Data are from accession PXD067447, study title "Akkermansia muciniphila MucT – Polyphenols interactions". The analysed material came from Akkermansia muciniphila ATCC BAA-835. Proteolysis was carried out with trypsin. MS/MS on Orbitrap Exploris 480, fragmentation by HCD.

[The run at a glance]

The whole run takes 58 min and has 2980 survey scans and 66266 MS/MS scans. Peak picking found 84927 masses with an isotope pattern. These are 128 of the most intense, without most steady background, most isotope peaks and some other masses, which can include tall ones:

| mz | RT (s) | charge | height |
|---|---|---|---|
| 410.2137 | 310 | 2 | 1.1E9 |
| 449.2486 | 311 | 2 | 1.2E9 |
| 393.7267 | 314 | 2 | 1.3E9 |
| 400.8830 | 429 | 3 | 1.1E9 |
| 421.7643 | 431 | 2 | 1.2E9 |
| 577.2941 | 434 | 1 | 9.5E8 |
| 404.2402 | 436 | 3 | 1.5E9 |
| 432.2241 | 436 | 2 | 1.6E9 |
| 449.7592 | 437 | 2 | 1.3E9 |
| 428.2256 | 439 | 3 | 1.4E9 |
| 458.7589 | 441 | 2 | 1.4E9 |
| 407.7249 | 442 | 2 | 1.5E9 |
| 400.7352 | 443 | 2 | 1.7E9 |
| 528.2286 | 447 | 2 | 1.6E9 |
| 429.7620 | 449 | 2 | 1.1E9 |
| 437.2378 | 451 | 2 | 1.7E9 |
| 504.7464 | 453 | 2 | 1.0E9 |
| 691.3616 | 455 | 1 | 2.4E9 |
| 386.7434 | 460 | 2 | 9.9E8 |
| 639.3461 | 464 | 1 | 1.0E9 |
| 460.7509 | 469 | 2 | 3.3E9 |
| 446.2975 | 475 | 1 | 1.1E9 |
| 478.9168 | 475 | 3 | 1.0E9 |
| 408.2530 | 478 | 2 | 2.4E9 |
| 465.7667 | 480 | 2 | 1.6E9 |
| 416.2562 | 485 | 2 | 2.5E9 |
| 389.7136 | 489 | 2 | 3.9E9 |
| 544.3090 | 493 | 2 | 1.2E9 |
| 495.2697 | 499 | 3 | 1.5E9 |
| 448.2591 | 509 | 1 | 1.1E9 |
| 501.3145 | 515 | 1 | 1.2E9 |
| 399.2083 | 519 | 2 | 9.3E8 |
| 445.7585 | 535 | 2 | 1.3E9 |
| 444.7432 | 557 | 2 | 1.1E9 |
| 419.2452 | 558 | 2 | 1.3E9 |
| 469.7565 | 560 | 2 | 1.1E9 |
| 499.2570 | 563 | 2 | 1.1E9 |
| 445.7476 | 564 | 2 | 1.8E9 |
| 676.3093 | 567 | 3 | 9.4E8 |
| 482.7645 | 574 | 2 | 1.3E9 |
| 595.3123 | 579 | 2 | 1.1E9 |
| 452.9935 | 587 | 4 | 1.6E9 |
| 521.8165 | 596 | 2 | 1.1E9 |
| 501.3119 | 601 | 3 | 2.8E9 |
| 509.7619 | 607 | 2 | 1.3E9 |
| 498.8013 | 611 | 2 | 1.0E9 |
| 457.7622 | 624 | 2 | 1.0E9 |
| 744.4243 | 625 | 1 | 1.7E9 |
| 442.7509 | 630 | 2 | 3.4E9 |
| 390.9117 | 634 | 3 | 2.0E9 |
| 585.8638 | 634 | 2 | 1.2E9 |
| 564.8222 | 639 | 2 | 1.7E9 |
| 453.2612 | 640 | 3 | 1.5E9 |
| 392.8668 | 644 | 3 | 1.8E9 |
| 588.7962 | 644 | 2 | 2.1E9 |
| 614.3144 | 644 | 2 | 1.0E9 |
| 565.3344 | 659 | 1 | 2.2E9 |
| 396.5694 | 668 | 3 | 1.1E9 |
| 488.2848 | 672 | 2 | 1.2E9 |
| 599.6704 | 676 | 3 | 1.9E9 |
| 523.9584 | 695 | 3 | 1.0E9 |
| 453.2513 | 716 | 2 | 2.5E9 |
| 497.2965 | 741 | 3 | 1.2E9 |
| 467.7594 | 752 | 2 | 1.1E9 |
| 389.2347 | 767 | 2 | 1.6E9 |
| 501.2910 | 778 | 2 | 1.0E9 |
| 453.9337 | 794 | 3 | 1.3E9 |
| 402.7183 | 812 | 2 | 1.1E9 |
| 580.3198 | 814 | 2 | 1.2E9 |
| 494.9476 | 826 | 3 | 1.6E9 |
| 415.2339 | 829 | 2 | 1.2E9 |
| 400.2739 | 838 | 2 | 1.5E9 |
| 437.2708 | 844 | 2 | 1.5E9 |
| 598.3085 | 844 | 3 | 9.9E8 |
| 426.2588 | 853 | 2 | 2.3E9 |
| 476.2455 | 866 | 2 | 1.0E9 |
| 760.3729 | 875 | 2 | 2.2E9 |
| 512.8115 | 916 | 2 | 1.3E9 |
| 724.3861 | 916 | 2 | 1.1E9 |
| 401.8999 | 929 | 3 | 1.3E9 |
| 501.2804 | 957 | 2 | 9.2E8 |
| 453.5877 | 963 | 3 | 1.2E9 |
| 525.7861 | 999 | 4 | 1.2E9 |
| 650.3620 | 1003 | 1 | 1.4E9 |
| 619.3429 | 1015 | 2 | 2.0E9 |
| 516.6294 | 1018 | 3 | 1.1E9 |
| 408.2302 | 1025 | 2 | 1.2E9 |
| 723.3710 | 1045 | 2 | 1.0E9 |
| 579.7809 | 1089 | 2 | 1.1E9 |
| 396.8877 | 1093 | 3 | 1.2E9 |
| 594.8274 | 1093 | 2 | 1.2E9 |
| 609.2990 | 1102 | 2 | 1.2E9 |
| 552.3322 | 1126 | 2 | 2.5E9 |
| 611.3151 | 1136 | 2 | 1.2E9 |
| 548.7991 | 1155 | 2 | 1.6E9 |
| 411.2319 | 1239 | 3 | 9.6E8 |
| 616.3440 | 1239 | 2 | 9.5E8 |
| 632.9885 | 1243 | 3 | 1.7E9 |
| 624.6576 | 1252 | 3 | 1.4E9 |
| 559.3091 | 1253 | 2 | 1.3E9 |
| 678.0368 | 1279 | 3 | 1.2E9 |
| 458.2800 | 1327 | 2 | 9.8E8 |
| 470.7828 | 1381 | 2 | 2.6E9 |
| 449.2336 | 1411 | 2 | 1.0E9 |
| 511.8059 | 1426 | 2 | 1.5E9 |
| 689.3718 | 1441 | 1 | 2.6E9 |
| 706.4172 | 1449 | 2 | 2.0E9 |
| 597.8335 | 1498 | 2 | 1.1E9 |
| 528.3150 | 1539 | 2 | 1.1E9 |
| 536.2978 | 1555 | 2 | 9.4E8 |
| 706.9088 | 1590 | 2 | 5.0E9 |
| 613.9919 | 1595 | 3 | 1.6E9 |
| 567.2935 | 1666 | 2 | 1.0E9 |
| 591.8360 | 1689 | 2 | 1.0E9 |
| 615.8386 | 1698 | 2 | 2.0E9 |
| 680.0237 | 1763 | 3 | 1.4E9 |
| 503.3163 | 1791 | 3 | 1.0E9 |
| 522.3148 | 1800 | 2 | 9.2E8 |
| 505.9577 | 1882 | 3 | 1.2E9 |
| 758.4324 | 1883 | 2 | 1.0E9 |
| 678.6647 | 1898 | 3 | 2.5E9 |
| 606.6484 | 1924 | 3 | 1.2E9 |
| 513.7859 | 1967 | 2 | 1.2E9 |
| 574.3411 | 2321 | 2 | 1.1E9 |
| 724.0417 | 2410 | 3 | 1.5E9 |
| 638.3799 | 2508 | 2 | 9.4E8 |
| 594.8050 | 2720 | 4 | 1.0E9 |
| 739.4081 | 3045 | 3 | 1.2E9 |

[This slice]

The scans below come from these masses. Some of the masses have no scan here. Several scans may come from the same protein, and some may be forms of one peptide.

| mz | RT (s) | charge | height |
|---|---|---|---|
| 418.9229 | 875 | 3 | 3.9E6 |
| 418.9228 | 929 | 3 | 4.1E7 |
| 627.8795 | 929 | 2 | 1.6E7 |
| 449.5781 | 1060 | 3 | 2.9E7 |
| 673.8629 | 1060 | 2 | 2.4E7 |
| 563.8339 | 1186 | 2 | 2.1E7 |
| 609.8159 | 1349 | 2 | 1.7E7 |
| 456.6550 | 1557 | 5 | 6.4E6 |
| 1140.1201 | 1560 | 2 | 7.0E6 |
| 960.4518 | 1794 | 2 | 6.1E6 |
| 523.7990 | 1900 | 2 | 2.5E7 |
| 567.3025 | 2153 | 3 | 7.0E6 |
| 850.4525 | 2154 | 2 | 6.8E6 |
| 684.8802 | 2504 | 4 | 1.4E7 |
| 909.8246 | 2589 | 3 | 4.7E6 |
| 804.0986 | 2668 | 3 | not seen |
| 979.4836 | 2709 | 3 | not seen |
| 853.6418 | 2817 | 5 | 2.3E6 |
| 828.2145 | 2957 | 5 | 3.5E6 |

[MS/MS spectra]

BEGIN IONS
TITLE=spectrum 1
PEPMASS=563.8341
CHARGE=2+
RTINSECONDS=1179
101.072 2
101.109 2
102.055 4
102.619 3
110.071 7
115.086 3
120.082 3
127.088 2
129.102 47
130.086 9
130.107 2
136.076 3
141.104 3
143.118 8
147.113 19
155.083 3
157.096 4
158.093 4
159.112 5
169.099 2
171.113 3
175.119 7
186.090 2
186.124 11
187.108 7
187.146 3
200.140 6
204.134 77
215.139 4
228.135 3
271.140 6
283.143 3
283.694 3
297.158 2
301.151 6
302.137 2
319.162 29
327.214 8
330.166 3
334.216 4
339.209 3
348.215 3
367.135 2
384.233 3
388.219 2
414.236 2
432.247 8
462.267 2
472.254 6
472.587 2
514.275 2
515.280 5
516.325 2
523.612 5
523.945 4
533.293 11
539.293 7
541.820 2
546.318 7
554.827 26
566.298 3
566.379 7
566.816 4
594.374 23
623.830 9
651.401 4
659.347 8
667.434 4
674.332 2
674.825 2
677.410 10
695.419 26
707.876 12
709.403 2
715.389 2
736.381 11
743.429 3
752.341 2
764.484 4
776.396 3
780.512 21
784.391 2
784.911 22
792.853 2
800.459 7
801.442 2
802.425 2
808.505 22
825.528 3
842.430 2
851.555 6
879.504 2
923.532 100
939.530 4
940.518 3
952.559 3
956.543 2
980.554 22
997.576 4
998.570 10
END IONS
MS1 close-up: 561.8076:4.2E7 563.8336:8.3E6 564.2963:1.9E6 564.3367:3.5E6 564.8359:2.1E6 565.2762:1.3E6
Leading candidate: GIRGPITLDGK
Confidence in the match: high
Peak identities: imm K 101.109, internal GP-CO 127.088, y1-H2O 129.102, y1-NH3 130.086, y1-H2O+i 130.107, a2 143.118, y1 147.113, internal GP 155.083, b2 171.113, y2-H2O 186.124, y2-NH3 187.108, internal IT-CO 187.146, y2 204.134, internal IT 215.139, y3-H2O 301.151, y3-NH3 302.137, y3 319.162, b3 327.214, internal TLD 330.166, b7-H2O^2 339.209, b7^2 348.215, b4 384.233, y4-H2O 414.236, y4 432.247, b9^2 462.267, y5-H2O 515.280, y5 533.293, p-H2O^2 554.827, a6 566.379, b6 594.374, b7-H2O 677.410, b7 695.419, y7 743.429, a8 780.512, y8 800.459, b8 808.505, b9 923.532, y9-NH3 939.530, a10 952.559, y9 956.543, b10 980.554

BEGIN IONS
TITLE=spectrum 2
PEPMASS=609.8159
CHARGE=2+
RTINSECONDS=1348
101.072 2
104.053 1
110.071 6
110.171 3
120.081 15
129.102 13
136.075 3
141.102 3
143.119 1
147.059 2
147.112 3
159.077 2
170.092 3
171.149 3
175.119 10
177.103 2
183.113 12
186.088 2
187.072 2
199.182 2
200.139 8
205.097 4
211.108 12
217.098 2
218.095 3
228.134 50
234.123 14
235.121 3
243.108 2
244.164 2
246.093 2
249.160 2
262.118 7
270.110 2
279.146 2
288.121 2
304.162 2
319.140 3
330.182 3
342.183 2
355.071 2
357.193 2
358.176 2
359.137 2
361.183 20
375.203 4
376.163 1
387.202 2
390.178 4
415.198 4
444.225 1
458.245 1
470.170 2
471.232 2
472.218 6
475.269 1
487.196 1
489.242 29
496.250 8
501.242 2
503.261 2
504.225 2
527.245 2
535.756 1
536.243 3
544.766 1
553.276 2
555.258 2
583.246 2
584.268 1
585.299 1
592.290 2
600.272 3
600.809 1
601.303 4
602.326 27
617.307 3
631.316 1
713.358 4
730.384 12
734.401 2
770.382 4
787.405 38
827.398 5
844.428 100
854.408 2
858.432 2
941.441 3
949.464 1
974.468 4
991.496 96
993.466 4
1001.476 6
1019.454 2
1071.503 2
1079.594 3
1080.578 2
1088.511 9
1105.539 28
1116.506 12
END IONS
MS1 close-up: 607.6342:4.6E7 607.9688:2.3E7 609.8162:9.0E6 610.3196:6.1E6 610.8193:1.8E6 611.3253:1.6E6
Leading candidate: INFGGQIQGER
Confidence in the match: high
Peak identities: imm Q 101.072, imm F 120.081, internal GE-CO 159.077, y1 175.119, internal FG-CO 177.103, internal GQ 186.088, internal GE 187.072, a2 200.139, internal FG 205.097, b2-NH3 211.108, b2 228.134, internal NF-CO 234.123, internal GGQ 243.108, internal NF 262.118, y2 304.162, internal NFG 319.140, b3-H2O 357.193, b3-NH3 358.176, y3 361.183, b3 375.203, internal NFGG 376.163, internal FGGQ 390.178, b4-NH3 415.198, b5-H2O 471.232, b5-NH3 472.218, b5 489.242, y9^2 496.250, y10-NH3^2 544.766, y10^2 553.276, y5-NH3 585.299, b6-NH3 600.272, p-H2O^2 600.809, p-NH3^2 601.303, y5 602.326, b6 617.307, b7-NH3 713.358, b7 730.384, y7-NH3 770.382, y7 787.405, y8-NH3 827.398, y8 844.428, y9-NH3 974.468, y9 991.496, y10-NH3 1088.511, y10 1105.539

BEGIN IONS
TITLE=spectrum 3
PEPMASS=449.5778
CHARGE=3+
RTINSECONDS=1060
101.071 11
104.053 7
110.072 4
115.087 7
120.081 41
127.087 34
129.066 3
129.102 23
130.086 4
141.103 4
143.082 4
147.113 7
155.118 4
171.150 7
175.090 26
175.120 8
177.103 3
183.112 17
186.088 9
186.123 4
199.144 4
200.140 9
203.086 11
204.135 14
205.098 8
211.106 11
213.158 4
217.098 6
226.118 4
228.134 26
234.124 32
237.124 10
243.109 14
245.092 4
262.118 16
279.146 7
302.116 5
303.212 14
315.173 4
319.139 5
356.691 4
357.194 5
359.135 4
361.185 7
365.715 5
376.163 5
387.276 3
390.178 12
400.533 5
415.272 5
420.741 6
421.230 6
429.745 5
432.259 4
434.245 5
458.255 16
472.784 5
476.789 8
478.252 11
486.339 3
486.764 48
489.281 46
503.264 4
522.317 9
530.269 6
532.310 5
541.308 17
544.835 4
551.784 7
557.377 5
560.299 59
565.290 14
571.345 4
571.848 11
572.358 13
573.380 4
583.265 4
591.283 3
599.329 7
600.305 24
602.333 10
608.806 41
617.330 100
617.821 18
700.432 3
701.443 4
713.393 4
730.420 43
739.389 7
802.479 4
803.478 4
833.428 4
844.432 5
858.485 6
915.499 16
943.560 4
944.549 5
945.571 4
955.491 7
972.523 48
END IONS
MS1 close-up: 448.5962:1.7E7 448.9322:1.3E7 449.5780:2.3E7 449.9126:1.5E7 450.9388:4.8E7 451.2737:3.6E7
Relative to scan 2, the neutral mass is about 128.09 Da heavier. Recurring here: that scan's b2. Shifted by that mass: scan 2's y1 to 303.212 (y2 here), y2 to 432.259 (y3 here), y3 to 489.281 (y4 here), y5 to 730.420 (y6 here), y7 to 915.499 (y8 here).
Leading candidate: INFGGQIQGERK
Confidence in the match: high
Peak identities: imm Q 101.071, imm F 120.081, y1-H2O 129.102, y1-NH3 130.086, y1 147.113, internal FG-CO 177.103, internal GQ 186.088, a2 200.140, internal FG 205.098, b2-NH3 211.106, b2 228.134, internal NF-CO 234.124, internal GGQ 243.109, internal NF 262.118, y2 303.212, internal NFG 319.139, b3-H2O 357.194, y6^2 365.715, internal NFGG 376.163, internal FGGQ 390.178, y7-H2O^2 420.741, y7-NH3^2 421.230, y7^2 429.745, y3 432.259, y8^2 458.255, y9-NH3^2 478.252, y9^2 486.764, y4 489.281, y10-NH3^2 551.784, y10^2 560.299, y5-H2O 599.329, y5-NH3 600.305, y11-NH3^2 608.806, y5 617.330, y6-NH3 713.393, y6 730.420, y7 858.485, y8 915.499, y9-NH3 955.491, y9 972.523

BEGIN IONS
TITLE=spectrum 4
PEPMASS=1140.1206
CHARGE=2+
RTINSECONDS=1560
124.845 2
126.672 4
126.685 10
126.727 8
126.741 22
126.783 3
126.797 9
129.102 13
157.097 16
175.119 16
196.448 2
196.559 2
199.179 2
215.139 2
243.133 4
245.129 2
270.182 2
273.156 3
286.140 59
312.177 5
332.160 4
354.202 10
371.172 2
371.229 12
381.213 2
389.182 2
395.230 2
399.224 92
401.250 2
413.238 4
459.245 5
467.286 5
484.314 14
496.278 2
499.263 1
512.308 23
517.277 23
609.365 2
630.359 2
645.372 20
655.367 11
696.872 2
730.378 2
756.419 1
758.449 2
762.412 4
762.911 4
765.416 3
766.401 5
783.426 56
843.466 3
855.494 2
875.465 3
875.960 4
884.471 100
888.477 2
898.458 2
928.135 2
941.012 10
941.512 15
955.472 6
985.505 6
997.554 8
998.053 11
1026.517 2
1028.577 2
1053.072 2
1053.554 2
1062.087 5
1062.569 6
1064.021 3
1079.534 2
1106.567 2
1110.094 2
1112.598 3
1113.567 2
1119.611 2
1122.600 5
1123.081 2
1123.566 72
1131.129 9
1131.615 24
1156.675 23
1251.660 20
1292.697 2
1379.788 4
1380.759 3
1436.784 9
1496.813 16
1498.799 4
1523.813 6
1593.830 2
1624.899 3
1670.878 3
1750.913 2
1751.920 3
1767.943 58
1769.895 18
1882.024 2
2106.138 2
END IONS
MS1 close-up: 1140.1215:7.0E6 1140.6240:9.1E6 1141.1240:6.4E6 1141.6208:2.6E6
Leading candidate: GVELIPFSGKKPAGDQPVFHR
Confidence in the match: low
Alternative assignments: GVELLPFSGKKPAGDQPVFHR (low)
I/L variants: identical fragment masses.
Peak identities (top candidate): a2 129.102, b2 157.097, y1 175.119, internal EL-CO 215.139, internal EL 243.133, internal PF 245.129, internal SGK 273.156, b3 286.140, y2 312.177, internal PFS 332.160, a4 371.229, b4-H2O 381.213, internal PFSG 389.182, b4 399.224, internal SGKK 401.250, y3 459.245, a5 484.314, b5 512.308, internal PFSGK 517.277, b6 609.365, internal PFSGKK 645.372, y5 655.367, b7 756.419, y14^2 762.412, y14^2+i 762.911, y6-NH3 766.401, y6 783.426, b8 843.466, y16-H2O^2 875.465, y16-NH3^2 875.960, y16^2 884.471, y7 898.458, y17^2 941.012, y17^2+i 941.512, y8 955.472, y18^2 997.554, y18^2+i 998.053, y9 1026.517, b10 1028.577, b20^2 1053.072, y19-NH3^2 1053.554, y19^2 1062.087, y10 1123.566, p-H2O^2 1131.129, p-NH3^2 1131.615, b11 1156.675, y11 1251.660, y13 1436.784, b15 1496.813, y14 1523.813, b16 1624.899, y15 1670.878, y16-NH3 1750.913, y16-NH3+i 1751.920, y16 1767.943, y19-NH3 2106.138

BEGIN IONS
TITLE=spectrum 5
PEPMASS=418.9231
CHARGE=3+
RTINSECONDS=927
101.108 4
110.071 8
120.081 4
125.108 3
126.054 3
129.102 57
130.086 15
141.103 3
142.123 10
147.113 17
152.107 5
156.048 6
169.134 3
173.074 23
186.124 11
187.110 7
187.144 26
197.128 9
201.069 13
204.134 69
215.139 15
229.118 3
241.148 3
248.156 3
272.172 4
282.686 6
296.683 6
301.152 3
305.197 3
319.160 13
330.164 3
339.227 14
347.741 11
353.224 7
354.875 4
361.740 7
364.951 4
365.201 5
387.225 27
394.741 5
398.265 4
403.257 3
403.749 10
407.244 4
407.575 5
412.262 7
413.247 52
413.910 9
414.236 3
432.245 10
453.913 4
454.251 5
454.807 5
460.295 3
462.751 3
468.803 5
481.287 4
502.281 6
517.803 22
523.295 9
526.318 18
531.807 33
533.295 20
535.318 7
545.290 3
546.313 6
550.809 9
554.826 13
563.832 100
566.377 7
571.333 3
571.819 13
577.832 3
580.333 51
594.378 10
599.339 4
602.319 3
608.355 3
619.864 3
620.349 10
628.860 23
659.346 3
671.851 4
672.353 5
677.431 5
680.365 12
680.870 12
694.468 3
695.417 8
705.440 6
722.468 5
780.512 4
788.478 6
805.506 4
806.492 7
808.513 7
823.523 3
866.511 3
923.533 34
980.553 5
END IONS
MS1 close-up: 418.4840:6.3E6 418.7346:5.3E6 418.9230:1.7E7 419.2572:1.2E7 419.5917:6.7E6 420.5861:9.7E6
Against scan 1, this peptide measures about 128.09 Da heavier. Recurring here: that scan's y1, y2, y3, y4 and y5. Moved by the same mass, divided by the ion's charge: scan 1's b6 to 722.468 (b7 here), b7 to 823.523 (b8 here), b7^2 to 412.262 (b8^2 here), b9^2 to 526.318 (b10^2 here).
Leading candidate: KGIRGPITLDGK
Confidence in the match: high
Peak identities: a1 101.108, y1-H2O 129.102, y1-NH3 130.086, b3-H2O^2 141.103, y1 147.113, b2 186.124, y2-NH3 187.110, internal IT-CO 187.144, internal IT-H2O 197.128, y2 204.134, internal IT 215.139, internal LD 229.118, b5-NH3^2 248.156, b6-NH3^2 296.683, y3-H2O 301.152, b6^2 305.197, y3 319.160, internal TLD 330.164, b7-NH3^2 353.224, b7^2 361.740, b8-H2O^2 403.257, b8-NH3^2 403.749, b8^2 412.262, p-NH3^3 413.247, y4-H2O 414.236, y4 432.245, b9-NH3^2 460.295, b9^2 468.803, b10-NH3^2 517.803, b10^2 526.318, y5 533.295, y10^2 535.318, b11-NH3^2 546.313, b11^2 554.826, y11^2 563.832, a7 694.468, b7-NH3 705.440, b7 722.468, b8-H2O 805.506, b8-NH3 806.492, b8 823.523

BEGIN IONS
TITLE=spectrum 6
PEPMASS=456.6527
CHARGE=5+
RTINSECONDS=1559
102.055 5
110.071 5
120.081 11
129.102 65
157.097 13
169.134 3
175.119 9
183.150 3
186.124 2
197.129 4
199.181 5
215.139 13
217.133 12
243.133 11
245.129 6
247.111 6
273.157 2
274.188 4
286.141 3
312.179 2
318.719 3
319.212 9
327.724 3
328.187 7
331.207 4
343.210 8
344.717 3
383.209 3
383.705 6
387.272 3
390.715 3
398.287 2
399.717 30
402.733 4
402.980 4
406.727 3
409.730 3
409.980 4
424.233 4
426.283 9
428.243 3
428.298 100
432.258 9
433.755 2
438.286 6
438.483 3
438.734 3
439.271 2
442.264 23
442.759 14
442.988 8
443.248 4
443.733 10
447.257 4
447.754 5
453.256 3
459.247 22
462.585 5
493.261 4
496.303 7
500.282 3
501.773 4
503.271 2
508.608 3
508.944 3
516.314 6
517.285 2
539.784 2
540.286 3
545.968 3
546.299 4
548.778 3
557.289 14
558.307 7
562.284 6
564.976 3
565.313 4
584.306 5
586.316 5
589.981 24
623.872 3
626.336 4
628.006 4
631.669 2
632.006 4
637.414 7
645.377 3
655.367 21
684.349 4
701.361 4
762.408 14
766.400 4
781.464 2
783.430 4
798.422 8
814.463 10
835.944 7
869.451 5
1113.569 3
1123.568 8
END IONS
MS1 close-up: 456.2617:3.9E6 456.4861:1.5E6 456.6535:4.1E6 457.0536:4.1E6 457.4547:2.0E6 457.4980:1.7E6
Leading candidate: GVELIPFSGKKPAGDQPVFHR
Confidence in the match: low
Alternative assignments: GVELLPFSGKKPAGDQPVFHR (low)
I/L variants: identical fragment masses.
Peak identities (top candidate): imm E 102.055, imm H 110.071, imm F 120.081, a2 129.102, b2 157.097, y1 175.119, internal SGK 273.157, b3 286.141, y2 312.179, y5^2 328.187, y6-NH3^2 383.705, b13^3 442.264, y3 459.247, y14^3 508.608, y14^3+i 508.944, y4 558.307, y10^2 562.284, y16^3 589.981, y11^2 626.336, internal PFSGKK 645.377, y5 655.367, y14^2 762.408, y6-NH3 766.400, y6 783.430, y15^2 835.944, y10 1123.568

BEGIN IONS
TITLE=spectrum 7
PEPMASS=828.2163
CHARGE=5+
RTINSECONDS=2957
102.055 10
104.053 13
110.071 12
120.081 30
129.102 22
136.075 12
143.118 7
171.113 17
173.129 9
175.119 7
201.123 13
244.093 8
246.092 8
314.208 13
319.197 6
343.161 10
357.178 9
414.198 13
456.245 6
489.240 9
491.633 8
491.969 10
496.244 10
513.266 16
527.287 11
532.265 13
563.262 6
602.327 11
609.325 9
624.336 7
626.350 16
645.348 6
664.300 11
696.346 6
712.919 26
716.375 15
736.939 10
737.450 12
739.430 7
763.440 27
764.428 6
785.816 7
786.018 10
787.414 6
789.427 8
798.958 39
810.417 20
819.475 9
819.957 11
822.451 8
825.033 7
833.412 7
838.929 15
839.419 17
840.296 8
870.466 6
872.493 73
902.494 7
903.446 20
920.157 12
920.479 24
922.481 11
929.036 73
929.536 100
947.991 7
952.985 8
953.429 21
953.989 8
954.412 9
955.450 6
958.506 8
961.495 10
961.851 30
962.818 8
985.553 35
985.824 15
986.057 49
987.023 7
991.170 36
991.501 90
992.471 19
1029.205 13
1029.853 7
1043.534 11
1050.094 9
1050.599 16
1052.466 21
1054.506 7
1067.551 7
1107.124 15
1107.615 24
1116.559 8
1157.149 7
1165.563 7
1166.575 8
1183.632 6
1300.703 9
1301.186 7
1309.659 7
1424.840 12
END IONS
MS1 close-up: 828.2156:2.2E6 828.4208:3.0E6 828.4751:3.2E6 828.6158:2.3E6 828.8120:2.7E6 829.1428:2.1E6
Leading candidate: YKQDSCDIVIPSGLHTVDIFVENMGRINFGGQIQGER picked at isotope +1
Confidence in the match: fairly high
Peak identities: imm E 102.055, imm M 104.053, imm H 110.071, imm F 120.081, imm Y 136.075, y1 175.119, internal VEN 343.161, y6-NH3^2 357.178, y8-NH3^2 414.198, y4 489.240, y9^2 496.244, y5 602.327, y13^2 716.375, y7 787.414, y15^2 838.929, y16^2 903.446, y17^2 952.985, y27^3 991.170, y9 991.501, b9 1052.466, b20^2 1116.559, b10 1165.563, b10+i 1166.575

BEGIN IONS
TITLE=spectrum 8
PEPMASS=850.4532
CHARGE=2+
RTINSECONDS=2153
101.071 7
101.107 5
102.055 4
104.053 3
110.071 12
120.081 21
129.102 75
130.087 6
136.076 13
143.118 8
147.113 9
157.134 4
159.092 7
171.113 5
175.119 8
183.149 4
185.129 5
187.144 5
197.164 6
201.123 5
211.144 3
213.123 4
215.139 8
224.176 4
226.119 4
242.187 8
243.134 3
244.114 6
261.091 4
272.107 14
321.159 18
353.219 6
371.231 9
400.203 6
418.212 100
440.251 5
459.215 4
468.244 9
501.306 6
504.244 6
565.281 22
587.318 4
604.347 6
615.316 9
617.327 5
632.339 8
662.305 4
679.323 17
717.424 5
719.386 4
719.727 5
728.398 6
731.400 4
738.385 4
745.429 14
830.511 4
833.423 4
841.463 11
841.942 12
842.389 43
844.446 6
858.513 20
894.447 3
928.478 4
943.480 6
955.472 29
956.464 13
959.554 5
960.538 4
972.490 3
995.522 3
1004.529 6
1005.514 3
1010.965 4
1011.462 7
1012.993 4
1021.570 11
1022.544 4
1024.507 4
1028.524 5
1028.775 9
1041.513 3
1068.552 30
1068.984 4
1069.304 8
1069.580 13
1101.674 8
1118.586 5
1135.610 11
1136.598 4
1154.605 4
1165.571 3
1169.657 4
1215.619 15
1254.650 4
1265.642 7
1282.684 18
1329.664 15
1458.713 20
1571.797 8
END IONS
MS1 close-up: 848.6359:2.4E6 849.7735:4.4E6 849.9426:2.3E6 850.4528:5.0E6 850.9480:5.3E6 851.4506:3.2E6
Leading candidate: KLENFLIYNFPC(pam)K
Confidence in the match: fairly high
Peak identities: a1 101.107, imm E 102.055, imm F 120.081, y1-H2O 129.102, y1-NH3 130.087, imm Y 136.076, y1 147.113, internal LE-CO 215.139, b2-H2O 224.176, b2 242.187, internal LE 243.134, internal PC(pam)-CO 244.114, internal PC(pam) 272.107, y2 321.159, b3-H2O 353.219, b3 371.231, y3-H2O 400.203, y3 418.212, b4-NH3 468.244, internal LENF 504.244, y4 565.281, a5 604.347, b5-NH3 615.316, b5 632.339, y5-NH3 662.305, y5 679.323, b6-NH3 728.398, b6 745.429, a7 830.511, p-NH3^2 841.942, y6 842.389, b7 858.513, y7 955.472, b8 1021.570, y8 1068.552, b9-NH3 1118.586, b9 1135.610, y9 1215.619, b10-NH3 1265.642, b10 1282.684, y10 1329.664, y11 1458.713, y12 1571.797

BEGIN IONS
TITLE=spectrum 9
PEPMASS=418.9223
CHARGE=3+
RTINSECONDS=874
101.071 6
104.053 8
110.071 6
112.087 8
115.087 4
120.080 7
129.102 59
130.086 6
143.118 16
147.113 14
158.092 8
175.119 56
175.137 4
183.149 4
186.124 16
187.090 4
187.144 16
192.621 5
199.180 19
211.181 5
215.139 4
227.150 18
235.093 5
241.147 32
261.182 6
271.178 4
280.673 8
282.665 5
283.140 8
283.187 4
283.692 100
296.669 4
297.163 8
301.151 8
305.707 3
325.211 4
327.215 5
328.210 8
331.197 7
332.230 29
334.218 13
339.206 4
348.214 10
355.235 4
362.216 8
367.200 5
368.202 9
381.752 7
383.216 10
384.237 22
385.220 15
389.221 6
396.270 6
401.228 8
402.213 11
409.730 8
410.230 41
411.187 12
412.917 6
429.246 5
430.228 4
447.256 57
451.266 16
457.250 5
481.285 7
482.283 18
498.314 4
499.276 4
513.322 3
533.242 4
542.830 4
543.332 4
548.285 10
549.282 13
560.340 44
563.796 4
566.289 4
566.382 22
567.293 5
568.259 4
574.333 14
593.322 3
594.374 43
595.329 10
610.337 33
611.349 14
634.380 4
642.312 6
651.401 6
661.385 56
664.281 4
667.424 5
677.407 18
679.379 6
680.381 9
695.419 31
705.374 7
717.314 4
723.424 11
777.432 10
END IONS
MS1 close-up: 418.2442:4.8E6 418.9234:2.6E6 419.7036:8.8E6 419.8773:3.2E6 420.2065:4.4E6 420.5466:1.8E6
Against scan 1, the neutral mass is about 128.09 Da heavier. Recurring here: that scan's b3, b4, b6, b7, b7^2 and y1. Shifted by that mass: that scan's y2 to 332.230 (y3 here), y3 to 447.256 (y4 here), y4 to 560.340 (y5 here), y5 to 661.385 (y6 here).
Leading candidate: GIRGPITLDGKK
Confidence in the match: high
Peak identities: imm R-NH3 112.087, y1-H2O 129.102, y1-NH3 130.086, a2 143.118, y1 147.113, b4^2 192.621, b5^2 241.147, y5^2 280.673, internal DGK 301.151, b3 327.215, y6^2 331.197, y3 332.230, b7-H2O^2 339.206, b7^2 348.214, b4 384.237, p-H2O^3 412.917, y4-H2O 429.246, y4-NH3 430.228, y4 447.256, b5 481.285, y10^2 542.830, y10^2+i 543.332, y5 560.340, b6 594.374, y6 661.385, a7 667.424, b7-H2O 677.407, b7 695.419

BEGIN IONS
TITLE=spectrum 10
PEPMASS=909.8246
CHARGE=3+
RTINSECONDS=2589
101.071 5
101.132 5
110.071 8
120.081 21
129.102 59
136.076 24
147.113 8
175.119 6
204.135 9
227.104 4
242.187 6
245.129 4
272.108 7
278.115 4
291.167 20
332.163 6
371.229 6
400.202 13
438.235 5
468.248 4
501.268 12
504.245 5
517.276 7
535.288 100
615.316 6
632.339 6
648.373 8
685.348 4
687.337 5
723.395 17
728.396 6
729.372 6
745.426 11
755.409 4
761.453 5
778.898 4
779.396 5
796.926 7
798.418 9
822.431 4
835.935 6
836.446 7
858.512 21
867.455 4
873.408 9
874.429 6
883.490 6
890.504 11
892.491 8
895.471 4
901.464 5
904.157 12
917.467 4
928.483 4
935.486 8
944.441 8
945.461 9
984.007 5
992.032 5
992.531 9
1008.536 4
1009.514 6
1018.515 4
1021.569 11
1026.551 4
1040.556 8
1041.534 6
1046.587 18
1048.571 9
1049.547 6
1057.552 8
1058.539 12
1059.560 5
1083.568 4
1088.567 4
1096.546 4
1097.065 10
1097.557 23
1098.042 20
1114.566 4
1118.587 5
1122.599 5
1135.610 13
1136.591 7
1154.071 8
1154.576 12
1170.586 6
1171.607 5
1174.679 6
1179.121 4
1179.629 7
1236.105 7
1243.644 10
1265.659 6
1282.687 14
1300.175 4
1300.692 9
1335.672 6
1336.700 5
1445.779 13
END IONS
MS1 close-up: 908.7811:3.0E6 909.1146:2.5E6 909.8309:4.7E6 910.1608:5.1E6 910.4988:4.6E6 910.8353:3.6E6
Leading candidate: KLENFLIYNFPC(pam)KGVELIPFSGK
Confidence in the match: very low
Alternative assignments: KLENFLIYNFPC(pam)KGVELLPFSGK (very low)
I/L variants: identical fragment masses.
Peak identities (top candidate): imm F 120.081, y1-H2O 129.102, imm Y 136.076, y1 147.113, y2 204.135, b2 242.187, internal FP 245.129, internal PC(pam) 272.108, internal YN 278.115, y3 291.167, internal PFS 332.163, b3 371.229, internal PC(pam)K 400.202, y4 438.235, b4-NH3 468.248, internal LENF 504.245, y5-H2O 517.276, y5 535.288, b5-NH3 615.316, b5 632.339, y6 648.373, y13^2 723.395, b6-NH3 728.396, b6 745.426, y7 761.453, y14^2 796.926, b7 858.512, y8 890.504, p-NH3^3 904.157, y16^2 935.486, b16^2 984.007, y17^2 992.032, y17^2+i 992.531, b8 1021.569, b17^2 1040.556, y10 1046.587, y18^2 1048.571, b18-NH3^2 1088.567, b9-NH3 1118.587, b9 1135.610, y11 1174.679, y20^2 1179.121, y20^2+i 1179.629, y21^2 1243.644, b10-NH3 1265.659, b10 1282.687, y22^2 1300.175, y13 1445.779

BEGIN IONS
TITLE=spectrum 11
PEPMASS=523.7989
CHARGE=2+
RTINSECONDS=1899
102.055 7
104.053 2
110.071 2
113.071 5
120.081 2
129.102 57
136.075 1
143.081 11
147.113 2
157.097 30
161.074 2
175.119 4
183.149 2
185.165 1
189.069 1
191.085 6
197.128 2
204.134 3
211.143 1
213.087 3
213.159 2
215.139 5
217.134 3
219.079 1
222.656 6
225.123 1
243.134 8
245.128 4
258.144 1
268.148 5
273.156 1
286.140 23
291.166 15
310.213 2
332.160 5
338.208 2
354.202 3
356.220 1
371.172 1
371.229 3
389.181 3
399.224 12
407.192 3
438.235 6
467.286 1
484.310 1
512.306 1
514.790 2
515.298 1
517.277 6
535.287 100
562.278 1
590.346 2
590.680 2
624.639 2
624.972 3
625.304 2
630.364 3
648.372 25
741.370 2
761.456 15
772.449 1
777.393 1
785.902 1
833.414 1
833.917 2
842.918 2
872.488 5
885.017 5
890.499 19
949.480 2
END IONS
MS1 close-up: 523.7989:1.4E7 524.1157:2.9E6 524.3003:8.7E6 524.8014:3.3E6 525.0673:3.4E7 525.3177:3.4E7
Leading candidate: GVELIPFSGK
Confidence in the match: low
Alternative assignments: GVELLPFSGK (low)
I/L variants: identical fragment masses.
Peak identities (top candidate): imm E 102.055, imm F 120.081, a2 129.102, y1 147.113, b2 157.097, internal IP-CO 183.149, y2 204.134, internal IP 211.143, internal EL-CO 215.139, internal PF-CO 217.134, internal EL-H2O 225.123, internal EL 243.134, internal PF 245.128, a3 258.144, y5^2 268.148, y3-H2O 273.156, b3 286.140, y3 291.166, internal PFS 332.160, internal ELI-H2O 338.208, internal ELI 356.220, a4 371.229, internal PFSG 389.181, b4 399.224, y4 438.235, a5 484.310, b5 512.306, p-H2O^2 514.790, y5-H2O 517.277, y5 535.287, y6-H2O 630.364, y6 648.372, y7 761.456, y8-H2O 872.488, y8 890.499

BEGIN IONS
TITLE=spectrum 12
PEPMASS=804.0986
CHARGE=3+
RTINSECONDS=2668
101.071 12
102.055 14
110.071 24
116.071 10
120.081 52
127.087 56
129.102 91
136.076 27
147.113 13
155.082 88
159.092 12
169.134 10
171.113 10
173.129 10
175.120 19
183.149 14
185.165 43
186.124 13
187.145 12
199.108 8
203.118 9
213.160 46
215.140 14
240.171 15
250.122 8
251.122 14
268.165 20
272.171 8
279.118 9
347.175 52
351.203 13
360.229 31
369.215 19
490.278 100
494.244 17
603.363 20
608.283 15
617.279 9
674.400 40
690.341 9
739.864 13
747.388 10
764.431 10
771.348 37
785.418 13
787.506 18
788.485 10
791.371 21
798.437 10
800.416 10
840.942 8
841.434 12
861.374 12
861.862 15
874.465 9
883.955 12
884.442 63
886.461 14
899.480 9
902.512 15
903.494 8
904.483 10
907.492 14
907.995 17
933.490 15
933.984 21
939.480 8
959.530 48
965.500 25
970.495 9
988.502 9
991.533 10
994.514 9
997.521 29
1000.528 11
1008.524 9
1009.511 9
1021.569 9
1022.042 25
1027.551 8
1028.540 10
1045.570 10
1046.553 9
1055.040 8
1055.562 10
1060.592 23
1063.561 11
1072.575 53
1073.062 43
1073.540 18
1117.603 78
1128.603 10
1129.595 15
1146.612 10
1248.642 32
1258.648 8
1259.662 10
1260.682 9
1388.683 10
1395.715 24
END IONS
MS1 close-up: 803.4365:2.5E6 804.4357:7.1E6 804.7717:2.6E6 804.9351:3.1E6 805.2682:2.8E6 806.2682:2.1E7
Leading candidate: GPITLDGKKLENFLIYNFPCK
Confidence in the match: high
Peak identities: imm E 102.055, imm F 120.081, a2 127.087, y1-H2O 129.102, imm Y 136.076, y1 147.113, b2 155.082, a3 240.171, y2 250.122, b3 268.165, y3 347.175, b4-H2O 351.203, b4 369.215, y4 494.244, y5 608.283, b8-H2O 764.431, y6 771.348, p-NH3^3 798.437, y7 884.442, y15^2 907.492, y15^2+i 907.995, y8 997.521, y18-NH3^2 1063.561, b19-NH3^2 1072.575, y19^2 1128.603, y10 1258.648
Another precursor seems to contribute: IVFMGTGDIAIPAFR (2+), giving y1 175.120, b2 213.160, b3 360.229, y4 490.278, y5 603.363, y6 674.400, y8 902.512, y9 959.530, y11 1117.603, y12 1248.642, y13 1395.715

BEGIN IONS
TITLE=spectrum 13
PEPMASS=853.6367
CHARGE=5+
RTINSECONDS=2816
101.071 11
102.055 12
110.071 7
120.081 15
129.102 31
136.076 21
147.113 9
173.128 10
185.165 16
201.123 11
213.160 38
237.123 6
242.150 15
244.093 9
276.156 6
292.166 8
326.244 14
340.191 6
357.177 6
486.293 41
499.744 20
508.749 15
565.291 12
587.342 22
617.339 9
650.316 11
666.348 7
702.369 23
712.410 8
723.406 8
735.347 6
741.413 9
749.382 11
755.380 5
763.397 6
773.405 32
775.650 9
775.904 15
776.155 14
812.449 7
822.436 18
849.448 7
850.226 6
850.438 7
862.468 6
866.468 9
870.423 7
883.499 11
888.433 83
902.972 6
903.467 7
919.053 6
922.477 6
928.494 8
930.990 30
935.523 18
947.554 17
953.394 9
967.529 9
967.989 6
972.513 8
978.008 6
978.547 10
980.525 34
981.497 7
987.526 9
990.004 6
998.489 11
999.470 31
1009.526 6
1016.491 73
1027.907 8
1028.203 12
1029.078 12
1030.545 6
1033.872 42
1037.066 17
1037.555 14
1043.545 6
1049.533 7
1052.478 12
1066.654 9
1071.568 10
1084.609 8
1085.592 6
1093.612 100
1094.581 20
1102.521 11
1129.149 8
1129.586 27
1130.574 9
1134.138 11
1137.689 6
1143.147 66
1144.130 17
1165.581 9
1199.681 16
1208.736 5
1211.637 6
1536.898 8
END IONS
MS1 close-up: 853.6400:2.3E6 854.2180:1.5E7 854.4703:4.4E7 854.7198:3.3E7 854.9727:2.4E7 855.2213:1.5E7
Against scan 3, this peptide measures about 2917.44 Da heavier. The peaks in common include that scan's y1, y5 and y9.
Leading candidate: YKQDSCDIVIPSGLHTVDIFVENMGRINFGGQIQGERK
Confidence in the match: low
Peak identities: imm Q 101.071, imm E 102.055, imm H 110.071, imm F 120.081, y1-H2O 129.102, imm Y 136.076, y1 147.113, b2 292.166, y5 617.339, y6-H2O 712.410, p-NH3^5 850.226, b16-H2O^2 870.423, y16^2 902.972, y16^2+i 903.467, b8 953.394, y9 972.513, y28^3 1033.872, b9 1052.478, y29^3 1071.568
Another precursor seems to contribute: VLIPTKLSDVAANTLKTAGYEVIQDADTPLEK (4+), giving b2 213.160, y2 276.156, b3 326.244, y4 486.293, y5 587.342, y6 702.369, y7 773.405, y8 888.433, y9 1016.491, b10 1066.654, y10 1129.586, b11 1137.689, b12 1208.736, b15 1536.898

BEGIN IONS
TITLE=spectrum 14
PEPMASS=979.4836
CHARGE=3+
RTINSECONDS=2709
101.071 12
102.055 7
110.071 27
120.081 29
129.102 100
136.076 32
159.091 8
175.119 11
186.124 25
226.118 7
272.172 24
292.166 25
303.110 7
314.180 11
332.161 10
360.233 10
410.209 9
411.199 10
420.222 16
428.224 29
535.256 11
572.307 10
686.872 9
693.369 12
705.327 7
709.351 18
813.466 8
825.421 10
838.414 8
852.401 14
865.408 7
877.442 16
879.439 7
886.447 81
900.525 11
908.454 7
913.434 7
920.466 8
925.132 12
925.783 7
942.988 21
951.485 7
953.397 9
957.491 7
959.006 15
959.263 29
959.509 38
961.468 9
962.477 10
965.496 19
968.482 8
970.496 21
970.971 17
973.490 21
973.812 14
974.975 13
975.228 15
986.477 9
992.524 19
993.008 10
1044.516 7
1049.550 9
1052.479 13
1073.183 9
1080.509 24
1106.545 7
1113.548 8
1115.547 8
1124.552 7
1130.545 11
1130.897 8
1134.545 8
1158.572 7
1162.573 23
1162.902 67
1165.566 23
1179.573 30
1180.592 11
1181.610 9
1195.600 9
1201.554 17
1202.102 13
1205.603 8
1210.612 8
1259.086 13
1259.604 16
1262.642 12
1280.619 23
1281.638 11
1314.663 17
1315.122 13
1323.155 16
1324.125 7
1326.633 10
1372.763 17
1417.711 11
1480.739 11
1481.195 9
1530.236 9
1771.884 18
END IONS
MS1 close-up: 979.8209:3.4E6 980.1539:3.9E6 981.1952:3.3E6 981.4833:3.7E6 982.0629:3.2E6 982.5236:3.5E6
Leading candidate: YKQDSCDIVIPSGLHTVDIFVENMGR
Confidence in the match: high
Peak identities: imm Q 101.071, imm E 102.055, imm H 110.071, imm F 120.081, imm Y 136.076, y1 175.119, b2 292.166, internal NMG 303.110, b3 420.222, b4 535.256, y6 705.327, y12^2 709.351, y7 852.401, y16-H2O^2 877.442, b16^2 879.439, y16^2 886.447, b17-NH3^2 920.466, y25^3 925.132, y17^2 942.988, b8 953.397, y8 965.496, p-H2O^3 973.490, p-NH3^3 973.812, b18^2 986.477, y18^2 992.524, b9 1052.479, y9 1080.509, y10-NH3 1162.573, b10 1165.566, y10 1179.573, y23^2 1259.086, y11-H2O 1262.642, y11 1280.619, y24^2 1323.155, y12 1417.711, y16 1771.884

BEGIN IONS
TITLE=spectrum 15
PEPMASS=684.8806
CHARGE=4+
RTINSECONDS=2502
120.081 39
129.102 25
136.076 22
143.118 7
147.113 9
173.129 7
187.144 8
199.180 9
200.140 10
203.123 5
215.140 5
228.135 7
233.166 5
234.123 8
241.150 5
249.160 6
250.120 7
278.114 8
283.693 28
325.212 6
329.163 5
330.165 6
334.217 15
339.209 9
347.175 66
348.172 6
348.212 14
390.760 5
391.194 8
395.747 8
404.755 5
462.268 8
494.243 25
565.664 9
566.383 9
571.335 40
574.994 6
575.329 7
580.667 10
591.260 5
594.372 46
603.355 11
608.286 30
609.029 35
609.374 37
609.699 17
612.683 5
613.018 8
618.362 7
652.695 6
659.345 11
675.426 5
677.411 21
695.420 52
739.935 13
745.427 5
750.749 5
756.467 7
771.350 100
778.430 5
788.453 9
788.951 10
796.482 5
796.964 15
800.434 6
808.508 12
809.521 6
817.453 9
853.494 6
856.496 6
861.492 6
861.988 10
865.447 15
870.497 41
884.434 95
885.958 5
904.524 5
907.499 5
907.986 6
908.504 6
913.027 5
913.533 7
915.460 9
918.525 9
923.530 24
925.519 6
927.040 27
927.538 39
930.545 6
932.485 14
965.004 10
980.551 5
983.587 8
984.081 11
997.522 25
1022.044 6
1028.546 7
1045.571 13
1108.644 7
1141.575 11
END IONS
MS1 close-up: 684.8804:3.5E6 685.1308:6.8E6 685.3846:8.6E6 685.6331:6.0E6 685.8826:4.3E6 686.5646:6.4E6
Against scan 12, this peptide measures about 326.22 Da heavier. Shared peaks include that scan's y2, y3, y4, y5, y6, y7, y8 and y15^2. Moved by the same mass: scan 12's b3 to 594.372 (b6 here), b4 to 695.420 (b7 here).
Leading candidate: GIRGPITLDGKKLENFLIYNFPCK
Confidence in the match: high
Peak identities: imm F 120.081, y1-H2O 129.102, imm Y 136.076, a2 143.118, y1 147.113, internal IT-CO 187.144, internal IT 215.140, b5^2 241.150, y2 250.120, internal YN 278.114, y3-H2O 329.163, internal TLD 330.165, b7-H2O^2 339.209, y3 347.175, b7^2 348.212, b8-H2O^2 395.747, b8^2 404.755, b9^2 462.268, y4 494.243, b16^3 580.667, y5-NH3 591.260, b6 594.372, y5 608.286, b17^3 618.362, b13^2 675.426, b7-H2O 677.411, b7 695.420, b14^2 739.935, y6 771.350, b15-NH3^2 788.453, b15-NH3^2+i 788.951, b15^2 796.964, b8 808.508, b16-H2O^2 861.492, b16-NH3^2 861.988, b16^2 870.497, y7 884.434, y15^2 907.499, b17-NH3^2 918.525, b9 923.530, b17^2 927.040, b17^2+i 927.538, y16^2 965.004, b10 980.551, b18^2 983.587, b18^2+i 984.081, y8 997.522, b11 1108.644

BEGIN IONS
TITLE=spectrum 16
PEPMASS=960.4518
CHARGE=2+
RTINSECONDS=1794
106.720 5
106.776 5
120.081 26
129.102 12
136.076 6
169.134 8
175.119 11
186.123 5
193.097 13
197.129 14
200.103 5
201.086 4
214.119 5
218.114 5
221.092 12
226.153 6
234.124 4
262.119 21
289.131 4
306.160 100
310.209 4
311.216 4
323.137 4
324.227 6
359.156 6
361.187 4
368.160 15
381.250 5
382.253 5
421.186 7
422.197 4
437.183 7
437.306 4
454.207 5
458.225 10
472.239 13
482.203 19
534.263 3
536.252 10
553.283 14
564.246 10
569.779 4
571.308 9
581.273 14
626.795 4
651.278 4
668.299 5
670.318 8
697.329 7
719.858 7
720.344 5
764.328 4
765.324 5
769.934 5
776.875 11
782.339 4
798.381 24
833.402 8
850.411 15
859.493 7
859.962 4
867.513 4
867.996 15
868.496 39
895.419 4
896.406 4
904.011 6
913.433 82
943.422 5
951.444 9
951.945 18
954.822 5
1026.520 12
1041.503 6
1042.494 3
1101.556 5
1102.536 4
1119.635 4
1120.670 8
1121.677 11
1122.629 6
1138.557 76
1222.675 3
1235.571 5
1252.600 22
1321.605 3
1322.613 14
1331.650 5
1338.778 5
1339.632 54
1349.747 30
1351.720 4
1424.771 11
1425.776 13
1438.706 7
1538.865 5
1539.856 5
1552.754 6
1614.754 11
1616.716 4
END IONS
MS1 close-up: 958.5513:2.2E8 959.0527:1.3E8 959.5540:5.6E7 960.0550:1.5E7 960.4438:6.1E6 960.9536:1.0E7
Leading candidate: GYFNVSNPKDTYLDMR
Confidence in the match: high
Peak identities: imm F 120.081, imm Y 136.076, y1 175.119, internal NV-CO 186.123, a2 193.097, internal NV 214.119, b2 221.092, internal PK 226.153, internal FN-CO 234.124, internal FN 262.119, y2-NH3 289.131, y2 306.160, internal FNV 361.187, b3 368.160, y3 421.186, a4 454.207, b4 482.203, b5-NH3 564.246, y9^2 569.779, b5 581.273, b6-NH3 651.278, b6 668.299, y11^2 670.318, y5 697.329, y12^2 719.858, b7-NH3 765.324, y13^2 776.875, y6 798.381, y14^2 850.411, p-H2O^2 951.444, p-NH3^2 951.945, y8 1041.503, y9 1138.557, y10-NH3 1235.571, y10 1252.600, y11-NH3 1322.613, y11 1339.632, y12 1438.706, y13 1552.754, b14 1614.754

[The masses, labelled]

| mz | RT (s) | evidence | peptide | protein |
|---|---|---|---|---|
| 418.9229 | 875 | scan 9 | GIRGPITLDGKK | Beta-galactosidase (B2UM60) |
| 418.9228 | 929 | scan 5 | KGIRGPITLDGK | Beta-galactosidase (B2UM60) |
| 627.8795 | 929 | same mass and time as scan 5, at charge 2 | KGIRGPITLDGK | Beta-galactosidase (B2UM60) |
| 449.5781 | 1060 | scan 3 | INFGGQIQGERK | Beta-galactosidase (B2UM60) |
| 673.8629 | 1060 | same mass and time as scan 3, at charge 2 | INFGGQIQGERK | Beta-galactosidase (B2UM60) |
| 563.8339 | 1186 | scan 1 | GIRGPITLDGK | Beta-galactosidase (B2UM60) |
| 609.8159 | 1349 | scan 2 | INFGGQIQGER | Beta-galactosidase (B2UM60) |
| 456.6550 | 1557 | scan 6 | GVELIPFSGKKPAGDQPVFHR (I or L uncertain) | Beta-galactosidase (B2UM60) |
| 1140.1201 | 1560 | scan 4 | GVELIPFSGKKPAGDQPVFHR (I or L uncertain) | Beta-galactosidase (B2UM60) |
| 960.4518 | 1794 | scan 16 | GYFNVSNPKDTYLDMR | Beta-galactosidase (B2UM60) |
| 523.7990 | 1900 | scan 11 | GVELIPFSGK (I or L uncertain) | Beta-galactosidase (B2UM60) |
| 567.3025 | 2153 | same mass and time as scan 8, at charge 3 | KLENFLIYNFPC(pam)K | Beta-galactosidase (B2UM60) |
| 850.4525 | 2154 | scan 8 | KLENFLIYNFPC(pam)K | Beta-galactosidase (B2UM60) |
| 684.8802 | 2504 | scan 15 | GIRGPITLDGKKLENFLIYNFPCK | Beta-galactosidase (B2UM60) |
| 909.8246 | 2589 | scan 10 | KLENFLIYNFPC(pam)KGVELIPFSGK (only a guess) | Beta-galactosidase (B2UM60), if the peptide is right |
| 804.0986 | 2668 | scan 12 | GPITLDGKKLENFLIYNFPCK | Beta-galactosidase (B2UM60) |
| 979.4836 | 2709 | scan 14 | YKQDSCDIVIPSGLHTVDIFVENMGR | Beta-galactosidase (B2UM60) |
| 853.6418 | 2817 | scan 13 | YKQDSCDIVIPSGLHTVDIFVENMGRINFGGQIQGERK (uncertain) | Beta-galactosidase (B2UM60), if the peptide is right |
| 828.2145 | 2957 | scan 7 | YKQDSCDIVIPSGLHTVDIFVENMGRINFGGQIQGER picked at isotope +1 | Beta-galactosidase (B2UM60) |

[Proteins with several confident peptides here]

- Scans 1, 2, 3, 4, 5, 6, 7, 8, 9, 11, 12, 14, 15 and 16: 13 peptides of Beta-galactosidase (Amuc_1686, B2UM60). These scans cover residues 450-548 of its 780 residues. Scans 10 and 13 may belong here too.